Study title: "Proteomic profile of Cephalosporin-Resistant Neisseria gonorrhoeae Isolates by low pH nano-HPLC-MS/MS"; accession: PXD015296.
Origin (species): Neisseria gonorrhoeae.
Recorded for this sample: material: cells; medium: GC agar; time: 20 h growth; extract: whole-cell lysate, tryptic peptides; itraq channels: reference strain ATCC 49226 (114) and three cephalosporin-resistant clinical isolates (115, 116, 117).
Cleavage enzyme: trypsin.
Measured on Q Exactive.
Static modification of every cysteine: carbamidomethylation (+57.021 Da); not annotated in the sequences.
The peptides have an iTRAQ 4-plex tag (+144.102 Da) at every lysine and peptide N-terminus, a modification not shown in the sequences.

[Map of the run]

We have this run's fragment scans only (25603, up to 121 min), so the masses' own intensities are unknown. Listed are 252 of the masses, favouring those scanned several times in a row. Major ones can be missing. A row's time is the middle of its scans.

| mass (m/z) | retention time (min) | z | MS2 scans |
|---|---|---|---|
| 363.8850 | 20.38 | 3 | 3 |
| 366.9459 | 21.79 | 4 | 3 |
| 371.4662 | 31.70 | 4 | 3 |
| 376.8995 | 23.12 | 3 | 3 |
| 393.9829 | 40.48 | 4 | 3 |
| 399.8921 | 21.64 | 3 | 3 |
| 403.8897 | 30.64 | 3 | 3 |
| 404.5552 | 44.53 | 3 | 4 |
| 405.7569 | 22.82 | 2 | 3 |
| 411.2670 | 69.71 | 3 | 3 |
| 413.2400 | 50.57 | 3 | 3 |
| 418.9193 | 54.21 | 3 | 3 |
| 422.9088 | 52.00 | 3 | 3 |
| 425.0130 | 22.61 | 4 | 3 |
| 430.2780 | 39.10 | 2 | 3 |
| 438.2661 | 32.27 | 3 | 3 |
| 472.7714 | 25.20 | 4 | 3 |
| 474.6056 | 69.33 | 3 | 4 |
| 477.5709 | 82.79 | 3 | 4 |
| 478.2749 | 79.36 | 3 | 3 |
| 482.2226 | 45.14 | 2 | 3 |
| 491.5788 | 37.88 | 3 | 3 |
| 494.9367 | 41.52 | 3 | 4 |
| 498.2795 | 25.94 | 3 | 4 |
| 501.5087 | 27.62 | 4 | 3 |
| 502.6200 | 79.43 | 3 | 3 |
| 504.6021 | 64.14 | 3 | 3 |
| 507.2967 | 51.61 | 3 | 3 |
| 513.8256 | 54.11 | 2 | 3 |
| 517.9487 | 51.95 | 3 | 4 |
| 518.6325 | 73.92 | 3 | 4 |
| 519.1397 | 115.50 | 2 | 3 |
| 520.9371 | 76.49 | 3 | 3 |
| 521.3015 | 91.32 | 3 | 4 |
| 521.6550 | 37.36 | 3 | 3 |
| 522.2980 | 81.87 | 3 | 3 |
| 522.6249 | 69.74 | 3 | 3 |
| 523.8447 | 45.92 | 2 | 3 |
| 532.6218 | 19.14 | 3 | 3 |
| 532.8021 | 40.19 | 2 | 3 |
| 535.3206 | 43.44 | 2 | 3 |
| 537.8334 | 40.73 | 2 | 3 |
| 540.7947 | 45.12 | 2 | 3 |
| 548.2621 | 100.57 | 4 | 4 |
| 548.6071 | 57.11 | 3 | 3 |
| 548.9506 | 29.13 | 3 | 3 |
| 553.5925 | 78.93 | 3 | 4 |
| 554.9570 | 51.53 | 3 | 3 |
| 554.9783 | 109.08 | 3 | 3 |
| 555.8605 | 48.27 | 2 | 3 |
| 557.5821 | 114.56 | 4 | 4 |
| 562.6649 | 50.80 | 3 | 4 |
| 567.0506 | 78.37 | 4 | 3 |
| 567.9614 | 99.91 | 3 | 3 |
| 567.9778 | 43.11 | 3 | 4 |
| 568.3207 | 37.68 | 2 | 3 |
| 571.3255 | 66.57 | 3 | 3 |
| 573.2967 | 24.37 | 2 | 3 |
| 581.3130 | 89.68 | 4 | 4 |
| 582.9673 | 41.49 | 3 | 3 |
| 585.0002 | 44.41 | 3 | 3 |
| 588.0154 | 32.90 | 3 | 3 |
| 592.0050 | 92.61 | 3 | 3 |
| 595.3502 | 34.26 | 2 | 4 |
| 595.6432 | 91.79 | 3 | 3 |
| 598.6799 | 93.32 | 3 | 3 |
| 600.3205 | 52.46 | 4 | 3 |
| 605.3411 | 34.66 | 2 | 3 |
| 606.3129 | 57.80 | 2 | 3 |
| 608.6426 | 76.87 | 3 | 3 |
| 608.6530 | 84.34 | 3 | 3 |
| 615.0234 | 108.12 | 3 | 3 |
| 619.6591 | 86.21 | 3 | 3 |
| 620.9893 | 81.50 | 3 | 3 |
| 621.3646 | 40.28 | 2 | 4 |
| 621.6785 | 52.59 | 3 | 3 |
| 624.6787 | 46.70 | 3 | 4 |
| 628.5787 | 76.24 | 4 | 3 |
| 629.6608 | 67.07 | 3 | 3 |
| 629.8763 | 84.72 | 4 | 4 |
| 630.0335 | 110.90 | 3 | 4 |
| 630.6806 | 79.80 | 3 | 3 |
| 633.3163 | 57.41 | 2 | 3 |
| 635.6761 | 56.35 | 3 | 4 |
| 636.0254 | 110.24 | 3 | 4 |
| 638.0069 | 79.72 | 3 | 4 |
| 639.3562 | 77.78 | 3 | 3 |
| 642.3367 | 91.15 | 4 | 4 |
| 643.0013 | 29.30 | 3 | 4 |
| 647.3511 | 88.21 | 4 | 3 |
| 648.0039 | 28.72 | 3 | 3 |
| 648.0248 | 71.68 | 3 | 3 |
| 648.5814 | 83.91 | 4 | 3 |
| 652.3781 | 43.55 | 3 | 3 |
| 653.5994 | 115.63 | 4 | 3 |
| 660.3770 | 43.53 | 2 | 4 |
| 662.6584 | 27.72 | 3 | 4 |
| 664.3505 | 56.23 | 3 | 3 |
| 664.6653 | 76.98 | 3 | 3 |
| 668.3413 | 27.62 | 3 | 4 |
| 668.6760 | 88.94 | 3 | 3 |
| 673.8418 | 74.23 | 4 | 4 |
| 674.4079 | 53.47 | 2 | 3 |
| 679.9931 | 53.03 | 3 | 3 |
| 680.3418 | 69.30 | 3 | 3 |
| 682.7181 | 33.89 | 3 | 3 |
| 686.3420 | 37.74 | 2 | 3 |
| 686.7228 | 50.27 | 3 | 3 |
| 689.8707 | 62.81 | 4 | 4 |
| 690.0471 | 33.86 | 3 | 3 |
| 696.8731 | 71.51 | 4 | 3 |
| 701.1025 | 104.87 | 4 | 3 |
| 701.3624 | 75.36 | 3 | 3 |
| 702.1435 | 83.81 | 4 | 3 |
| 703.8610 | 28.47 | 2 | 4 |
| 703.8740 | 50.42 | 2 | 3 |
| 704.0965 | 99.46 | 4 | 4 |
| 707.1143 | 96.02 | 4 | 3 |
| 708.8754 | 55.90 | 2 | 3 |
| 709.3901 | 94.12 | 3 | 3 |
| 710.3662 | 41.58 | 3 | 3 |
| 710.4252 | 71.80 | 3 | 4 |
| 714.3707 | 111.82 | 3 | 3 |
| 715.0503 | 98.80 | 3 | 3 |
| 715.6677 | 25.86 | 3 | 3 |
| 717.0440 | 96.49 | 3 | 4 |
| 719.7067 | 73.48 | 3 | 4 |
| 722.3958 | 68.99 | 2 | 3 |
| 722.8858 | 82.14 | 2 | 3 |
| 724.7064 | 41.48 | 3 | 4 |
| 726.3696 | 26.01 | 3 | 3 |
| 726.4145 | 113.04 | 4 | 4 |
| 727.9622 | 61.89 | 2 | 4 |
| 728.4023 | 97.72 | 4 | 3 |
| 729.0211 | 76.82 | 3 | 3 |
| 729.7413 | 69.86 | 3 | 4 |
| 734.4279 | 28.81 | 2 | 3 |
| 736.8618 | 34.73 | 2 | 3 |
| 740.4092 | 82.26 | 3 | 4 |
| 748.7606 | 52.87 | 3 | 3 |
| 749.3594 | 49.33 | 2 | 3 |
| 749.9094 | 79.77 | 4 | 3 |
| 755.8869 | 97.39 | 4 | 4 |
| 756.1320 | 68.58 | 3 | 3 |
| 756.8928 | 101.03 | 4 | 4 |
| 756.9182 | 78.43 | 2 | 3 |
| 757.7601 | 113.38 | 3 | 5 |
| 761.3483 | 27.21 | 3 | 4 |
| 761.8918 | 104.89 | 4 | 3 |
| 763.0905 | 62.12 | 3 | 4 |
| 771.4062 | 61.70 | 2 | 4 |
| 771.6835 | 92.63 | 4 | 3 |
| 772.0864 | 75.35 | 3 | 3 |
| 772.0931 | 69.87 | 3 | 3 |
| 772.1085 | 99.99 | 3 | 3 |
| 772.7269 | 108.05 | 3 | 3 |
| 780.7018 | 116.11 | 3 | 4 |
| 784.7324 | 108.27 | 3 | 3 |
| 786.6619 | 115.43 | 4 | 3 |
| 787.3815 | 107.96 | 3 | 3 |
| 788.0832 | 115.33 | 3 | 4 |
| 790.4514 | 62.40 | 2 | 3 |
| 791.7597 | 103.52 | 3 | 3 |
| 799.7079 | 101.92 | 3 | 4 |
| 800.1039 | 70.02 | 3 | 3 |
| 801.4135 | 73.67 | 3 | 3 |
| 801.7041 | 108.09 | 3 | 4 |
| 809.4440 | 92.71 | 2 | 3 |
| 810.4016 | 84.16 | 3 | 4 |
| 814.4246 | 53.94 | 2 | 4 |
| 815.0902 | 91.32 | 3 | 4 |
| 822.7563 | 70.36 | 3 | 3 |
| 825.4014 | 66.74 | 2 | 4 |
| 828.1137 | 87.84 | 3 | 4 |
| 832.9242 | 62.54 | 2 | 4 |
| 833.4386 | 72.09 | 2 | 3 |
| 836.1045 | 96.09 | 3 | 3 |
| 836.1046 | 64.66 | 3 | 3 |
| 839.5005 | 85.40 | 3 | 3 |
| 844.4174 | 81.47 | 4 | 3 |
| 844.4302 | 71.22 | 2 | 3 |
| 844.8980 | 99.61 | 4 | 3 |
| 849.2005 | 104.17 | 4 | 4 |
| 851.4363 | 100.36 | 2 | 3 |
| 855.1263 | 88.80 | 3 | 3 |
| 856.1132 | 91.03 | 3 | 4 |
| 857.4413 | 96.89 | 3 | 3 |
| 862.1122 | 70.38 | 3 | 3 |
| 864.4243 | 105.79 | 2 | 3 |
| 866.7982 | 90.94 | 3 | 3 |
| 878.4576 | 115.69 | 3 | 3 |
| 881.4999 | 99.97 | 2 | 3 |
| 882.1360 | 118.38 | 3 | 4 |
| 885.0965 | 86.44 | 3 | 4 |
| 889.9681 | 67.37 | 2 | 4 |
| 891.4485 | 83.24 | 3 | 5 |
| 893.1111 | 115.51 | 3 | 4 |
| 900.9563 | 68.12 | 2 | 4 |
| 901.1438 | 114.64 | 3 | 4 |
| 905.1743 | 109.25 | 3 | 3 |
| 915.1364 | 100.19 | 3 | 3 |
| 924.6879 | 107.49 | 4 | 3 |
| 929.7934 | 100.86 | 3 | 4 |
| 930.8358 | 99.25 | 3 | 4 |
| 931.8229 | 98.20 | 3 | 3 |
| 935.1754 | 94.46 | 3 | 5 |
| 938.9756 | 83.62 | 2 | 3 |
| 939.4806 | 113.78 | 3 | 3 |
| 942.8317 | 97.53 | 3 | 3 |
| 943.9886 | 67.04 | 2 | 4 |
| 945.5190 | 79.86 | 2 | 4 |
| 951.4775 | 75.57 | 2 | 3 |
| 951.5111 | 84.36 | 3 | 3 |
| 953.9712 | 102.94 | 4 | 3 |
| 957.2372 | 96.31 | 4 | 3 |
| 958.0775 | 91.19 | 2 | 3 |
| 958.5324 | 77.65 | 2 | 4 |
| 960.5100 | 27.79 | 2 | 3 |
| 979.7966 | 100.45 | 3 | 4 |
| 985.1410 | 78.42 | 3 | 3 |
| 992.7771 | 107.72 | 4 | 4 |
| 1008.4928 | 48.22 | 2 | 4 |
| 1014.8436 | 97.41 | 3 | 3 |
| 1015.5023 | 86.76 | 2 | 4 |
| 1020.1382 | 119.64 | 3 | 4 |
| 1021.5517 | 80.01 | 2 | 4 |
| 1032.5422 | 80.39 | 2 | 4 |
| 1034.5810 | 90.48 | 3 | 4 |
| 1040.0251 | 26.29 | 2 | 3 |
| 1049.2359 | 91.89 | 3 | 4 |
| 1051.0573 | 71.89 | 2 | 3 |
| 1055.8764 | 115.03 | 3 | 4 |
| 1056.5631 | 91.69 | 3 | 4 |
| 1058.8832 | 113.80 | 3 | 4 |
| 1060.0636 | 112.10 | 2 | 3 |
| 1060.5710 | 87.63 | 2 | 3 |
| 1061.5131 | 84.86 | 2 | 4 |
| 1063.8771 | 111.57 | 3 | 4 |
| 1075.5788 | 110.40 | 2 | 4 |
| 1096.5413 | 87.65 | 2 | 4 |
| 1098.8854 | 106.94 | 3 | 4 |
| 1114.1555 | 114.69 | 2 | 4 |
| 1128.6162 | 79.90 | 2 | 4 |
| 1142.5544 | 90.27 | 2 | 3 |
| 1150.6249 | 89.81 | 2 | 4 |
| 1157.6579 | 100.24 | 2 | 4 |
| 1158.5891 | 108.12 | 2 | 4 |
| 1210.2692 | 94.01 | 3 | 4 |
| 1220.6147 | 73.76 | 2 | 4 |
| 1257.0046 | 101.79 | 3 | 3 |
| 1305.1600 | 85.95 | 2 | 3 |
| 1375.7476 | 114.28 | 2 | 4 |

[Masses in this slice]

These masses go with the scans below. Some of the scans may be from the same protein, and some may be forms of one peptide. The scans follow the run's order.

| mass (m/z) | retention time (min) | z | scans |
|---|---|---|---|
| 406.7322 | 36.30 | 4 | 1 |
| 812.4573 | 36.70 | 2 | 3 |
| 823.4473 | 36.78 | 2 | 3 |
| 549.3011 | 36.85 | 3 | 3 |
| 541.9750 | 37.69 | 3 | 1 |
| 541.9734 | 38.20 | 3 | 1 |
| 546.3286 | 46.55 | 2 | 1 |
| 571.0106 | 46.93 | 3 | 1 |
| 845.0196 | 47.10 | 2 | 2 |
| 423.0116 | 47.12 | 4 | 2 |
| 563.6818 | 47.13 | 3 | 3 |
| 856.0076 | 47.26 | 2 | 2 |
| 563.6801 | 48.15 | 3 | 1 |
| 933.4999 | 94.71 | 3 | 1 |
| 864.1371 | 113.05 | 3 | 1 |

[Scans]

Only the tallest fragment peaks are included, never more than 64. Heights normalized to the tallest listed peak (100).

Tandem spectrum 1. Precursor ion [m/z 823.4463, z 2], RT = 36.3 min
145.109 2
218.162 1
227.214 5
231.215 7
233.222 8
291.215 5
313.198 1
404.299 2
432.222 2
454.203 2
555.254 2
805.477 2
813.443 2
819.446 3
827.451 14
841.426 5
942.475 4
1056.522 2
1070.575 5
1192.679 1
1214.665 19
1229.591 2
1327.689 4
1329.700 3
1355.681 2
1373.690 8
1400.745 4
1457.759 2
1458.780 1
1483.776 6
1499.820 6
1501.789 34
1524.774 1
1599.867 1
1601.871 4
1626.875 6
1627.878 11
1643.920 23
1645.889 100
Matched peaks:
1645.89	p
1214.67	y7
291.22	y1
841.43	b5
942.48	y6
1400.75	y9
1327.69	a9
1329.70	y8
805.48	y5
1056.52	b7
145.11	whole tag
432.22	b3
1355.68	b9
404.30	y2
218.16	a1
ID: TADKDSQWLK plus a sodium ion in place of a proton (+21.982 Da), site not determined
Posterior probability: 0.90

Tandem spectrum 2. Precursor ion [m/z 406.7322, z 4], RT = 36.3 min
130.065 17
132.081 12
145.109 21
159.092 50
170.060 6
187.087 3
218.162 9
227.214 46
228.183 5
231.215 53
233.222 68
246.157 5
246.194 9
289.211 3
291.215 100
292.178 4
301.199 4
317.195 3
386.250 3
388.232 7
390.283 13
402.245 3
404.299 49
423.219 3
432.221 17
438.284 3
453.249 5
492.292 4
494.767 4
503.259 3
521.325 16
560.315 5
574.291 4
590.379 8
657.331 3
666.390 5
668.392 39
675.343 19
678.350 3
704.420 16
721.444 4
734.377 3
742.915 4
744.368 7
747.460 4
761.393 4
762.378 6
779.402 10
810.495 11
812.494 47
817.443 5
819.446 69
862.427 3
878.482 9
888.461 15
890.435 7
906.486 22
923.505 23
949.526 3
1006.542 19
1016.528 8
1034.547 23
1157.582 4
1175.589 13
Against scan 1, this peptide measures about 21.98 Da lighter. Shared peaks include that scan's b3, y1 and y2. Shifted by that mass: that scan's b5 to 819.45, b7 to 1034.55.
Matched peaks:
291.22	y1
819.45	b5
159.09	W immonium
404.30	y2
1034.55	b7
906.49	b6
145.11	whole tag
1006.54	a7
432.22	b3
704.42	b4
888.46	b6-H2O
878.48	a6
218.16	a1
590.38	y3
1016.53	b7-H2O
388.23	int. DK
246.16	b1
503.26	int. DKD
317.20	b2
ID: TADKDSQWLK
Posterior probability: 0.99

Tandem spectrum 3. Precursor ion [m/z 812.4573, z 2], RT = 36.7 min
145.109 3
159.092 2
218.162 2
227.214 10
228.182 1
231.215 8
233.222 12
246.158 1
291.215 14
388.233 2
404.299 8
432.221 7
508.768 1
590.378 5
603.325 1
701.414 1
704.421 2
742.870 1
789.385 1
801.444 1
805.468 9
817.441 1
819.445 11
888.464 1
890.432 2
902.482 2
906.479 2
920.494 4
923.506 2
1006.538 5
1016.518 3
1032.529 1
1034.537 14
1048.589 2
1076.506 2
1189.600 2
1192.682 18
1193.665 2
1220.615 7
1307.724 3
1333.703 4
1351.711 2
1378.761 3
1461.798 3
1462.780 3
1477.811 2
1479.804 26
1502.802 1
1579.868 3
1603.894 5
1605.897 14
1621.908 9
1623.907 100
Same neutral mass as scan 2, in a different charge state and at about the same time. The peaks in common include scan 2's b3, b4, b5, b6, b7, y1, y2 and y3.
Matched peaks:
1623.91	p
1192.68	y7
291.22	y1
1034.54	b7
819.45	b5
805.47	y5
404.30	y2
1220.62	b8
432.22	b3
590.38	y3
1006.54	a7
1333.70	b9
920.49	y6
1016.52	b7-H2O
145.11	whole tag
1378.76	y9
1307.72	y8
704.42	b4
902.48	y6-H2O
218.16	a1
906.48	b6
159.09	W immonium
603.33	int. KDSQ
246.16	b1
888.46	b6-H2O
508.77	b7-H2O(2+)
701.41	y4-NH3
ID: TADKDSQWLK
Posterior probability: 0.99

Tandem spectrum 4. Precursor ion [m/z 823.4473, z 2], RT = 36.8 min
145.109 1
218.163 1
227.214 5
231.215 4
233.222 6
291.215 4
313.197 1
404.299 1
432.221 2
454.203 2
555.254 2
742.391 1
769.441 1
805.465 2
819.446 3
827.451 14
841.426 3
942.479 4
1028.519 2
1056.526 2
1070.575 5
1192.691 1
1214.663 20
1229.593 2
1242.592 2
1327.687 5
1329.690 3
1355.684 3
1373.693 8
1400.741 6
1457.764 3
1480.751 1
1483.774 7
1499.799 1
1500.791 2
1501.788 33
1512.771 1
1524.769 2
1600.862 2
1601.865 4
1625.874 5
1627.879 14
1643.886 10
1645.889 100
Same precursor as scan 1. The peaks in common include scan 1's b7, b9, y1, y2, y5, y6, y8 and y9.
Matched peaks:
1645.89	p
1400.74	y9
1327.69	a9
942.48	y6
291.22	y1
841.43	b5
1355.68	b9
1329.69	y8
1242.59	b8
432.22	b3
1056.53	b7
805.47	y5
1028.52	a7
404.30	y2
145.11	whole tag
218.16	a1
ID: TADKDSQWLK with a sodium ion in place of a proton (+21.982 Da); the site is not settled
Posterior probability: 0.75

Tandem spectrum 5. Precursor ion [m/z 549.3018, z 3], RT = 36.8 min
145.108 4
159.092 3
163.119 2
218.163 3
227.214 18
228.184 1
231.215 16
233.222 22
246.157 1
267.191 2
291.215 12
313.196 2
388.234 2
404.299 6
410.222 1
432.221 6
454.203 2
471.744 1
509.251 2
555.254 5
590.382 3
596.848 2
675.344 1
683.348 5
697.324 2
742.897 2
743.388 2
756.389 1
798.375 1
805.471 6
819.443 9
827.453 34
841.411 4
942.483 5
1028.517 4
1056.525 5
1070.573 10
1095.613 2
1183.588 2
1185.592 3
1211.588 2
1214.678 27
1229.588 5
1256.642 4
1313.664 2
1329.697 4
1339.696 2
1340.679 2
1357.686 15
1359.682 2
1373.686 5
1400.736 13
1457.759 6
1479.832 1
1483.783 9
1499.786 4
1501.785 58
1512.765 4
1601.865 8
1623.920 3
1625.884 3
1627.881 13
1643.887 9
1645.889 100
The same neutral mass and time as scan 1, whose b5, b7, y2, y5, y6, y7, y8 and y9 recur. So it is probably the same peptide, although on its own this scan gives no match.
Matched peaks: -
ID: none found

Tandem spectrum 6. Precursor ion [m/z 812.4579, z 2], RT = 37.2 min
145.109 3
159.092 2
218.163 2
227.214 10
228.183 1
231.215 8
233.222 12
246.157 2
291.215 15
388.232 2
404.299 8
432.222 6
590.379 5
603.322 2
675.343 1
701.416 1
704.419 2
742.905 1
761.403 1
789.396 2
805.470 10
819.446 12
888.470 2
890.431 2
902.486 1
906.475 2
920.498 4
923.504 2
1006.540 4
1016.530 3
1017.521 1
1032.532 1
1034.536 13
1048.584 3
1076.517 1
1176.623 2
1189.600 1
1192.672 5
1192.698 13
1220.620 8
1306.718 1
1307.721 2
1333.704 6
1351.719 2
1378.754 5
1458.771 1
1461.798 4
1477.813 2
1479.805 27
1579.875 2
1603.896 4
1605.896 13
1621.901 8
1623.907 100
The same precursor as scan 3. Shared peaks include that scan's y1, y2, y3, y5, y6, y7, y8 and y9.
Matched peaks:
1623.91	p
291.22	y1
1192.70	y7
1034.54	b7
819.45	b5
805.47	y5
404.30	y2
1220.62	b8
432.22	b3
1333.70	b9
1378.75	y9
590.38	y3
1006.54	a7
920.50	y6
1016.53	b7-H2O
145.11	whole tag
704.42	b4
1307.72	y8
906.48	b6
218.16	a1
888.47	b6-H2O
159.09	W immonium
246.16	b1
603.32	int. KDSQ
902.49	y6-H2O
701.42	y4-NH3
ID: TADKDSQWLK
Posterior probability: 0.99

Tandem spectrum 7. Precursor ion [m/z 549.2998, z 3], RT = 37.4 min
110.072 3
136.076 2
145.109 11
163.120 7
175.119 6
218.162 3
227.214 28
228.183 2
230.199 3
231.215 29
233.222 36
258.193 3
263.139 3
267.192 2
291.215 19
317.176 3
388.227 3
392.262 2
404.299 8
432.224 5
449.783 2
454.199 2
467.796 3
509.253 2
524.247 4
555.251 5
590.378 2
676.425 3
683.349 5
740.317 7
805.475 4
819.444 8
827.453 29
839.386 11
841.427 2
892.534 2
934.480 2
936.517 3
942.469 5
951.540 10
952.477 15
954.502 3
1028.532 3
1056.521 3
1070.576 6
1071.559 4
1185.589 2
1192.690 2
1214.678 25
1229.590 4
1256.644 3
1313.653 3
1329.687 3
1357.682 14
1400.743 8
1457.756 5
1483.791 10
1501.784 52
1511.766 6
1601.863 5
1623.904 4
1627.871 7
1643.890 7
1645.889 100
Matched peaks:
1645.89	p
1214.68	y7
291.22	y1
145.11	whole tag
404.30	y2
1400.74	y9
942.47	y6
432.22	b3
805.48	y5
218.16	a1
1329.69	y8
1056.52	b7
590.38	y3
841.43	b5
ID: TADKDSQWLK plus a sodium ion in place of a proton (+21.982 Da), site not determined
Posterior probability: 0.40

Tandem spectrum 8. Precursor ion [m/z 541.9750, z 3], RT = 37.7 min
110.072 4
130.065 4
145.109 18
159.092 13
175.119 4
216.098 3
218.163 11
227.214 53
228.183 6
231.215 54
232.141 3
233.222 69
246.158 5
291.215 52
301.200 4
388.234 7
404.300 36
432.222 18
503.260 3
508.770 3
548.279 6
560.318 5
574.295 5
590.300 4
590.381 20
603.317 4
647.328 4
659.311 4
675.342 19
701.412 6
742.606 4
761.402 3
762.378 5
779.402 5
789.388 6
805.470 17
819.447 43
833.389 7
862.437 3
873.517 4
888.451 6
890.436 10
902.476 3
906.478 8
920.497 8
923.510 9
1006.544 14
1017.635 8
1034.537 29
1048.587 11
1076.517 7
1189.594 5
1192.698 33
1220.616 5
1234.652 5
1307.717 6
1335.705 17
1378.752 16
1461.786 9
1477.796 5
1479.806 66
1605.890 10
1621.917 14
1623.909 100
The same neutral mass as scan 6, at another charge and at about the same time. Shared peaks include that scan's y1, y2, y3, y5, y6, y7, y8 and y9.
Matched peaks:
1623.91	p
291.22	y1
819.45	b5
404.30	y2
1192.70	y7
1034.54	b7
590.38	y3
145.11	whole tag
432.22	b3
805.47	y5
1378.75	y9
1006.54	a7
159.09	W immonium
218.16	a1
920.50	y6
906.48	b6
701.41	y4-NH3
1307.72	y8
246.16	b1
1220.62	b8
574.30	int. ADKD
503.26	int. DKD
508.77	b7-H2O(2+)
ID: TADKDSQWLK
Posterior probability: 0.99

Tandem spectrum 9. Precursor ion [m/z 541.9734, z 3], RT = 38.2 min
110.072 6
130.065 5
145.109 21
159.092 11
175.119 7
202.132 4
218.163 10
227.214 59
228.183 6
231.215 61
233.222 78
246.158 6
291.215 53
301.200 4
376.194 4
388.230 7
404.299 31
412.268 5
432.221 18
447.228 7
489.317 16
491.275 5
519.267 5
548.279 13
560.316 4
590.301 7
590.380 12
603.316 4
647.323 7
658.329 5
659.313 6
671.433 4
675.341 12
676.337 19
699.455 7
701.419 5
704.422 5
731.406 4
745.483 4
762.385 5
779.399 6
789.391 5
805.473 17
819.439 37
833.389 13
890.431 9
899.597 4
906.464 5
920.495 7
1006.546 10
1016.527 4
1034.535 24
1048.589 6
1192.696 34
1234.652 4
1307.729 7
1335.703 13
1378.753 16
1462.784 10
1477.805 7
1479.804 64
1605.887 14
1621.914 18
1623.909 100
Same neutral mass as scan 2, in a different charge state, but 2 min later. Recurring here: that scan's b1, b3, b4, b5, b7, y1, y2 and y3.
Matched peaks:
1623.91	p
291.22	y1
819.44	b5
1192.70	y7
404.30	y2
1034.54	b7
145.11	whole tag
432.22	b3
805.47	y5
1378.75	y9
590.38	y3
159.09	W immonium
218.16	a1
1006.55	a7
920.50	y6
1307.73	y8
246.16	b1
701.42	y4-NH3
704.42	b4
1016.53	b7-H2O
ID: TADKDSQWLK
Posterior probability: 0.99

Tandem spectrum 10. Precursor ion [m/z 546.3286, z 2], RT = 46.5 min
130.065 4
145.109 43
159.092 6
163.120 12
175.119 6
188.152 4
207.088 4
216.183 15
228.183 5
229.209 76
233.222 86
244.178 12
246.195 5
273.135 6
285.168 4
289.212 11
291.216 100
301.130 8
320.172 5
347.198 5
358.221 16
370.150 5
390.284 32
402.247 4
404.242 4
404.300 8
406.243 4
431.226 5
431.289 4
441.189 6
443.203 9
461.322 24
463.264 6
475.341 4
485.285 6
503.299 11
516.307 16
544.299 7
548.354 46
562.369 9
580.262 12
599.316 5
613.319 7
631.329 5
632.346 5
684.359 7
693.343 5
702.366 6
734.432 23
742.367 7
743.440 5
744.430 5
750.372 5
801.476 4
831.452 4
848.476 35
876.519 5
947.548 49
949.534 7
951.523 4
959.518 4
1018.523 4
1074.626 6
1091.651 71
Matched peaks:
291.22	y1
1091.65	p
548.35	y4
145.11	whole tag
848.48	y6
390.28	y2
461.32	y3
734.43	y5
358.22	b2
516.31	a3
216.18	a1
244.18	b1
613.32	b4-H2O
684.36	b5-H2O
544.30	b3
702.37	b5
159.09	W immonium
631.33	b4
831.45	y6-NH3
ID: VNWSAVK
Posterior probability: 0.99

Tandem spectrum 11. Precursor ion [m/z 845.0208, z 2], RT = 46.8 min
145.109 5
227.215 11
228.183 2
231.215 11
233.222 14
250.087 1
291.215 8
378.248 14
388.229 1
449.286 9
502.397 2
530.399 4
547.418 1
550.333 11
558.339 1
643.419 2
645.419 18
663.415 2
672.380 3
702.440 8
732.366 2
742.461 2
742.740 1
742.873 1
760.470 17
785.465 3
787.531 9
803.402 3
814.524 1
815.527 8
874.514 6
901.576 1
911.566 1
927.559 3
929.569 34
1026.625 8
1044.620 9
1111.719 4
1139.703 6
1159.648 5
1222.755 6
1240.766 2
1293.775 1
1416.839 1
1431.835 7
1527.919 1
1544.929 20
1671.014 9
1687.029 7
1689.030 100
Matched peaks:
1689.03	p
929.57	b6
645.42	b3
760.47	y6
378.25	y2
550.33	y4
449.29	y3
787.53	a5
1044.62	y9
1026.63	b7
291.22	y1
815.53	b5
702.44	b4
1431.84	y11
874.51	y7
1139.70	b8
145.11	whole tag
1159.65	y10
1111.72	a8
742.46	y6-H2O
663.42	y5
502.40	a2
388.23	int. KD
1293.78	b10-H2O
911.57	b6-H2O
901.58	a6
558.34	int. KDGI
ID: LKDGINPLTASK
Posterior probability: 0.99

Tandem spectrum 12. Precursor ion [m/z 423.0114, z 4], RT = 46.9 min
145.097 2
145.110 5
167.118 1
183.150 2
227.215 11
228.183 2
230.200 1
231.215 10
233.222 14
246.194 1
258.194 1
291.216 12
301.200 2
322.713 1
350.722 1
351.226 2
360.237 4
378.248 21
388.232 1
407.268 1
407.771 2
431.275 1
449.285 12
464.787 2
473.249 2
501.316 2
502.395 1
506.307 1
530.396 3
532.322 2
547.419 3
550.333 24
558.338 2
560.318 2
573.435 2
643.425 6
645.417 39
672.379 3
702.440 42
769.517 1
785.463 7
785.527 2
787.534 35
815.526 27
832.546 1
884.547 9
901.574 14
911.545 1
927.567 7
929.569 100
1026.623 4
Same neutral mass as scan 11, at another charge and at about the same time. Shared peaks include that scan's b4, b5, b6, b7, y1, y2, y3 and y4.
Matched peaks:
929.57	b6
702.44	b4
645.42	b3
787.53	a5
815.53	b5
550.33	y4
378.25	y2
901.57	a6
449.29	y3
291.22	y1
145.11	whole tag
1026.62	b7
360.24	y2-H2O
530.40	b2
532.32	y4-H2O
558.34	int. KDGI
502.40	a2
388.23	int. KD
258.19	b1
230.20	a1
431.28	y3-H2O
ID: LKDGINPLTASK
Posterior probability: 0.99

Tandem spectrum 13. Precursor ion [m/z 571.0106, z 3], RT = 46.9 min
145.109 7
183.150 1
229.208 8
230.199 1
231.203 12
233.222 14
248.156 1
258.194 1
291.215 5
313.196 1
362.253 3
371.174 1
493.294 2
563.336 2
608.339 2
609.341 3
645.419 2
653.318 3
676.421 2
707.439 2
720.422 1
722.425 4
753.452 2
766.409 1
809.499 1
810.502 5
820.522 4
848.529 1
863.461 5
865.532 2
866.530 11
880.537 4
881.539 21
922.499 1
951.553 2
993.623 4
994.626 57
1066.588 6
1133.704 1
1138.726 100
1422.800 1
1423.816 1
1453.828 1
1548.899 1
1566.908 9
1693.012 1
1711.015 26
Matched peaks: -
ID: unknown

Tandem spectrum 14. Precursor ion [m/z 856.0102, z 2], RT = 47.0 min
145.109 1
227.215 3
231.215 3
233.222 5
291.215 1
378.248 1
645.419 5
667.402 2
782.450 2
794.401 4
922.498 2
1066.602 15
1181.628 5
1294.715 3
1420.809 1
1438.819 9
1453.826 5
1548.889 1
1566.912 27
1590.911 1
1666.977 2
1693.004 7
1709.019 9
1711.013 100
Matched peaks: -
ID: unknown

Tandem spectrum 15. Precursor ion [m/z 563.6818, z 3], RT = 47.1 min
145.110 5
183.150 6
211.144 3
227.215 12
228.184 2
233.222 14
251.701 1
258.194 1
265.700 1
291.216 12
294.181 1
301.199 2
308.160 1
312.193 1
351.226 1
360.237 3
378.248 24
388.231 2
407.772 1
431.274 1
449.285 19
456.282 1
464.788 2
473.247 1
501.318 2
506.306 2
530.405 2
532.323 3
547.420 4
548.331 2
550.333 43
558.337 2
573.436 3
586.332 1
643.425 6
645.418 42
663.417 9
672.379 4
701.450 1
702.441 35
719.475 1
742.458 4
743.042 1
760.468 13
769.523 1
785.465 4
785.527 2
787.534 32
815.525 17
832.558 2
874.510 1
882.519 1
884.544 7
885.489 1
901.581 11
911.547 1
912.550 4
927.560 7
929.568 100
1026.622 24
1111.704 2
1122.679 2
The same neutral mass as scan 11, in a different charge state and at about the same time. Recurring here: scan 11's b7, y1, y2, y3, y4, y5, y6 and y7.
Matched peaks:
929.57	b6
550.33	y4
645.42	b3
702.44	b4
787.53	a5
378.25	y2
1026.62	b7
449.29	y3
815.53	b5
760.47	y6
291.22	y1
663.42	y5
183.15	int. PL-CO
145.11	whole tag
742.46	y6-H2O
912.55	b6-NH3
532.32	y4-H2O
360.24	y2-H2O
211.14	int. PL
558.34	int. KDGI
388.23	int. KD
1122.68	b8-NH3
312.19	int. PLT
456.28	b6-H2O(2+)
431.27	y3-H2O
874.51	y7
294.18	int. PLT-H2O
265.70	b2(2+)
258.19	b1
ID: LKDGINPLTASK
Posterior probability: 0.99

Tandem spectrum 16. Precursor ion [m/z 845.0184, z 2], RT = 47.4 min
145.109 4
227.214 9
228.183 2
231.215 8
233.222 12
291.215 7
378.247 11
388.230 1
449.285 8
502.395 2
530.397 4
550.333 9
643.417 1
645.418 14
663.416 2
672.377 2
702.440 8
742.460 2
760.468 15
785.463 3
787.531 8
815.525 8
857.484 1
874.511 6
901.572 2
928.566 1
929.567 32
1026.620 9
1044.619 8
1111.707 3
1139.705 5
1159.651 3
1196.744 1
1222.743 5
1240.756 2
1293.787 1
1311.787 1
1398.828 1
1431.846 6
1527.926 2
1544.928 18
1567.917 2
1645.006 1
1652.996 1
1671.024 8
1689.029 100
Same neutral mass as scan 15, in a different charge state and at about the same time. Shared peaks include scan 15's b7, y1, y2, y3, y4, y5, y6 and y7.
Matched peaks:
1689.03	p
929.57	b6
760.47	y6
645.42	b3
378.25	y2
550.33	y4
1026.62	b7
449.29	y3
815.53	b5
1044.62	y9
787.53	a5
702.44	b4
291.22	y1
874.51	y7
1431.85	y11
1222.74	b9-H2O
1139.71	b8
145.11	whole tag
1159.65	y10
1111.71	a8
742.46	y6-H2O
901.57	a6
1240.76	b9
663.42	y5
502.40	a2
1311.79	b10
1293.79	b10-H2O
388.23	int. KD
857.48	y7-NH3
1398.83	b11
ID: LKDGINPLTASK
Posterior probability: 0.99

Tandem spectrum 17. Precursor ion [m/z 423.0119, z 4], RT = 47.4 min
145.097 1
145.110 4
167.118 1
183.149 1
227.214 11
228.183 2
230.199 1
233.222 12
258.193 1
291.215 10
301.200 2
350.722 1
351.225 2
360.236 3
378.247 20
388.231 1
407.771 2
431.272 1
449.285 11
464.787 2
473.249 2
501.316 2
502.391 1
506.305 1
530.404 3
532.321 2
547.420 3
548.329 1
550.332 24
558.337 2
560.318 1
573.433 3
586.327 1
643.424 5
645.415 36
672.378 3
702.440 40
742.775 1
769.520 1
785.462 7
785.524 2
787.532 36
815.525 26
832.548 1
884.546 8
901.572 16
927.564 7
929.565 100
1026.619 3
Same precursor as scan 12. The peaks in common include scan 12's b4, b5, b6, b7, y1, y2, y3 and y4.
Matched peaks:
929.57	b6
702.44	b4
645.42	b3
787.53	a5
815.53	b5
550.33	y4
378.25	y2
901.57	a6
449.29	y3
291.22	y1
145.11	whole tag
1026.62	b7
360.24	y2-H2O
532.32	y4-H2O
558.34	int. KDGI
388.23	int. KD
502.39	a2
431.27	y3-H2O
258.19	b1
230.20	a1
ID: LKDGINPLTASK
Posterior probability: 0.99

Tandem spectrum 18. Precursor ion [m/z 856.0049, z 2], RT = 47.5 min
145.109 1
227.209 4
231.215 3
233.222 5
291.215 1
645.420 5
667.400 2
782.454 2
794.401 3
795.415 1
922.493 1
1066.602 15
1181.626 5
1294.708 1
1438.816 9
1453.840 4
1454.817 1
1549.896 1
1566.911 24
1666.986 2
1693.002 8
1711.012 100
Matched peaks: -
ID: not identified

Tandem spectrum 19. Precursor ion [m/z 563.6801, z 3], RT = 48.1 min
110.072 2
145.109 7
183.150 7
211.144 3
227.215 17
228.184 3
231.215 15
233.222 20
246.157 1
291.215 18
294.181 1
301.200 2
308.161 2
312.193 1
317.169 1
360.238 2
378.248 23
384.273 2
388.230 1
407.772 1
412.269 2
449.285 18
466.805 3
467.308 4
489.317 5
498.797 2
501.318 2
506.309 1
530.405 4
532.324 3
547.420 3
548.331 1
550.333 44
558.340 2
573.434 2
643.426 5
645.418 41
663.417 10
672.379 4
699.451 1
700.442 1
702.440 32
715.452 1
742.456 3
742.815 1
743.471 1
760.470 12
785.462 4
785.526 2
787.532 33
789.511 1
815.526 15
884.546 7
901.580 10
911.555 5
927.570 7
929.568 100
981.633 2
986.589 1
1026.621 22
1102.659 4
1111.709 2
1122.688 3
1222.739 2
Same neutral mass as scan 17, in a different charge state. Recurring here: scan 17's b4, b5, b6, b7, y1, y2, y3 and y4.
Matched peaks:
929.57	b6
550.33	y4
645.42	b3
787.53	a5
702.44	b4
378.25	y2
1026.62	b7
291.22	y1
449.29	y3
815.53	b5
760.47	y6
663.42	y5
145.11	whole tag
183.15	int. PL-CO
911.56	b6-H2O
742.46	y6-H2O
532.32	y4-H2O
1122.69	b8-NH3
211.14	int. PL
558.34	int. KDGI
360.24	y2-H2O
1222.74	b9-H2O
388.23	int. KD
294.18	int. PLT-H2O
312.19	int. PLT
ID: LKDGINPLTASK
Posterior probability: 0.99

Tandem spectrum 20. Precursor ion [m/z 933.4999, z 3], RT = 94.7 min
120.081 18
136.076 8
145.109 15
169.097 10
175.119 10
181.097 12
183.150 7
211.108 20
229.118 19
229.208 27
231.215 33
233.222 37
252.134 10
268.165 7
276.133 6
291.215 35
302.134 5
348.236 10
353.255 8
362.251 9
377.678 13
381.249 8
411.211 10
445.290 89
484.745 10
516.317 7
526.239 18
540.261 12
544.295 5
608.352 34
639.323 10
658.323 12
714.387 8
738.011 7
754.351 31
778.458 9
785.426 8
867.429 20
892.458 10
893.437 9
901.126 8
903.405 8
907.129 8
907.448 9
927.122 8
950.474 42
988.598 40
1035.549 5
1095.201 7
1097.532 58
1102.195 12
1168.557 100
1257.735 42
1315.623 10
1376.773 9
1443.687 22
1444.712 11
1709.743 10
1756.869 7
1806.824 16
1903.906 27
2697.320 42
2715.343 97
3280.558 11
Matched peaks:
445.29	y3
950.47	b7-NH3
1257.74	y11
988.60	y8
291.22	y1
608.35	y4
120.08	F immonium
145.11	whole tag
540.26	b8-NH3(2+)
348.24	y2
411.21	b2
778.46	y6
136.08	Y immonium
381.25	int. PLGL
268.17	int. PLG
302.13	int. TEA
ID: EHNLDITEAFQVPTAPLGLYPGK
Posterior probability: 0.90

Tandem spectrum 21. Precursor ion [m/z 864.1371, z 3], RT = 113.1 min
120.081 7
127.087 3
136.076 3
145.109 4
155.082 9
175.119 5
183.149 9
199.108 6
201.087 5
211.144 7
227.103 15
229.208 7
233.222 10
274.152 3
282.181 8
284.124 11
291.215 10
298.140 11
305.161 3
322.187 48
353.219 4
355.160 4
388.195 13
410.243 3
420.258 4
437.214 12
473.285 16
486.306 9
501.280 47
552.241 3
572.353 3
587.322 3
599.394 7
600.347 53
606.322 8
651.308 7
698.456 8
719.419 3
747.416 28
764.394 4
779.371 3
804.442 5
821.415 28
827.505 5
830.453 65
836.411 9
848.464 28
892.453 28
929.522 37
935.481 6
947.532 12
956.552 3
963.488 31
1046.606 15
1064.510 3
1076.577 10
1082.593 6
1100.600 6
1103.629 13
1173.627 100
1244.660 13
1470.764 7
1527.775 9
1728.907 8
Matched peaks: -
ID: none found

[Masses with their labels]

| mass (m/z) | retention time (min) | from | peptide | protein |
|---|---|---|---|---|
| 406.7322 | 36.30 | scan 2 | TADKDSQWLK | Lipoprotein (Q9K360) |
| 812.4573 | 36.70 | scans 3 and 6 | TADKDSQWLK | Lipoprotein (Q9K360) |
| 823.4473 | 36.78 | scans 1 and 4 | TADKDSQWLK with a sodium ion in place of a proton (+21.982 Da) (unlocalised) | Lipoprotein (Q9K360) |
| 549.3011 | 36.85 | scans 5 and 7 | TADKDSQWLK with a sodium ion in place of a proton (+21.982 Da) (unlocalised) (only a guess) | Lipoprotein (Q9K360), if the peptide is right |
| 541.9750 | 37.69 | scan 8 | TADKDSQWLK | Lipoprotein (Q9K360) |
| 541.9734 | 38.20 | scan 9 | TADKDSQWLK | Lipoprotein (Q9K360) |
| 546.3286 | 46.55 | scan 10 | VNWSAVK | Lipoprotein (Q9K360) |
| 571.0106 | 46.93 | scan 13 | no label | - |
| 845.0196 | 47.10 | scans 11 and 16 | LKDGINPLTASK | Lipoprotein (Q9K360) |
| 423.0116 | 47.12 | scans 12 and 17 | LKDGINPLTASK | Lipoprotein (Q9K360) |
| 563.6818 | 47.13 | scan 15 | LKDGINPLTASK | Lipoprotein (Q9K360) |
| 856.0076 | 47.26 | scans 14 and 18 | no label | - |
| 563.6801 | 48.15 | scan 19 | LKDGINPLTASK | Lipoprotein (Q9K360) |
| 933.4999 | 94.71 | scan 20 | EHNLDITEAFQVPTAPLGLYPGK | Lipoprotein (Q9K360) |
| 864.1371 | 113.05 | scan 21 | no label | - |

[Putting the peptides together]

- Scans 1, 2, 3, 6, 8, 9, 10, 11, 12, 15, 16, 17, 19 and 20: 4 peptides of Lipoprotein (gna1946, Q9K360). These scans cover residues 111-133, 170-181 and 238-254 of its 288 residues. Scans 4 and 7 may belong here too.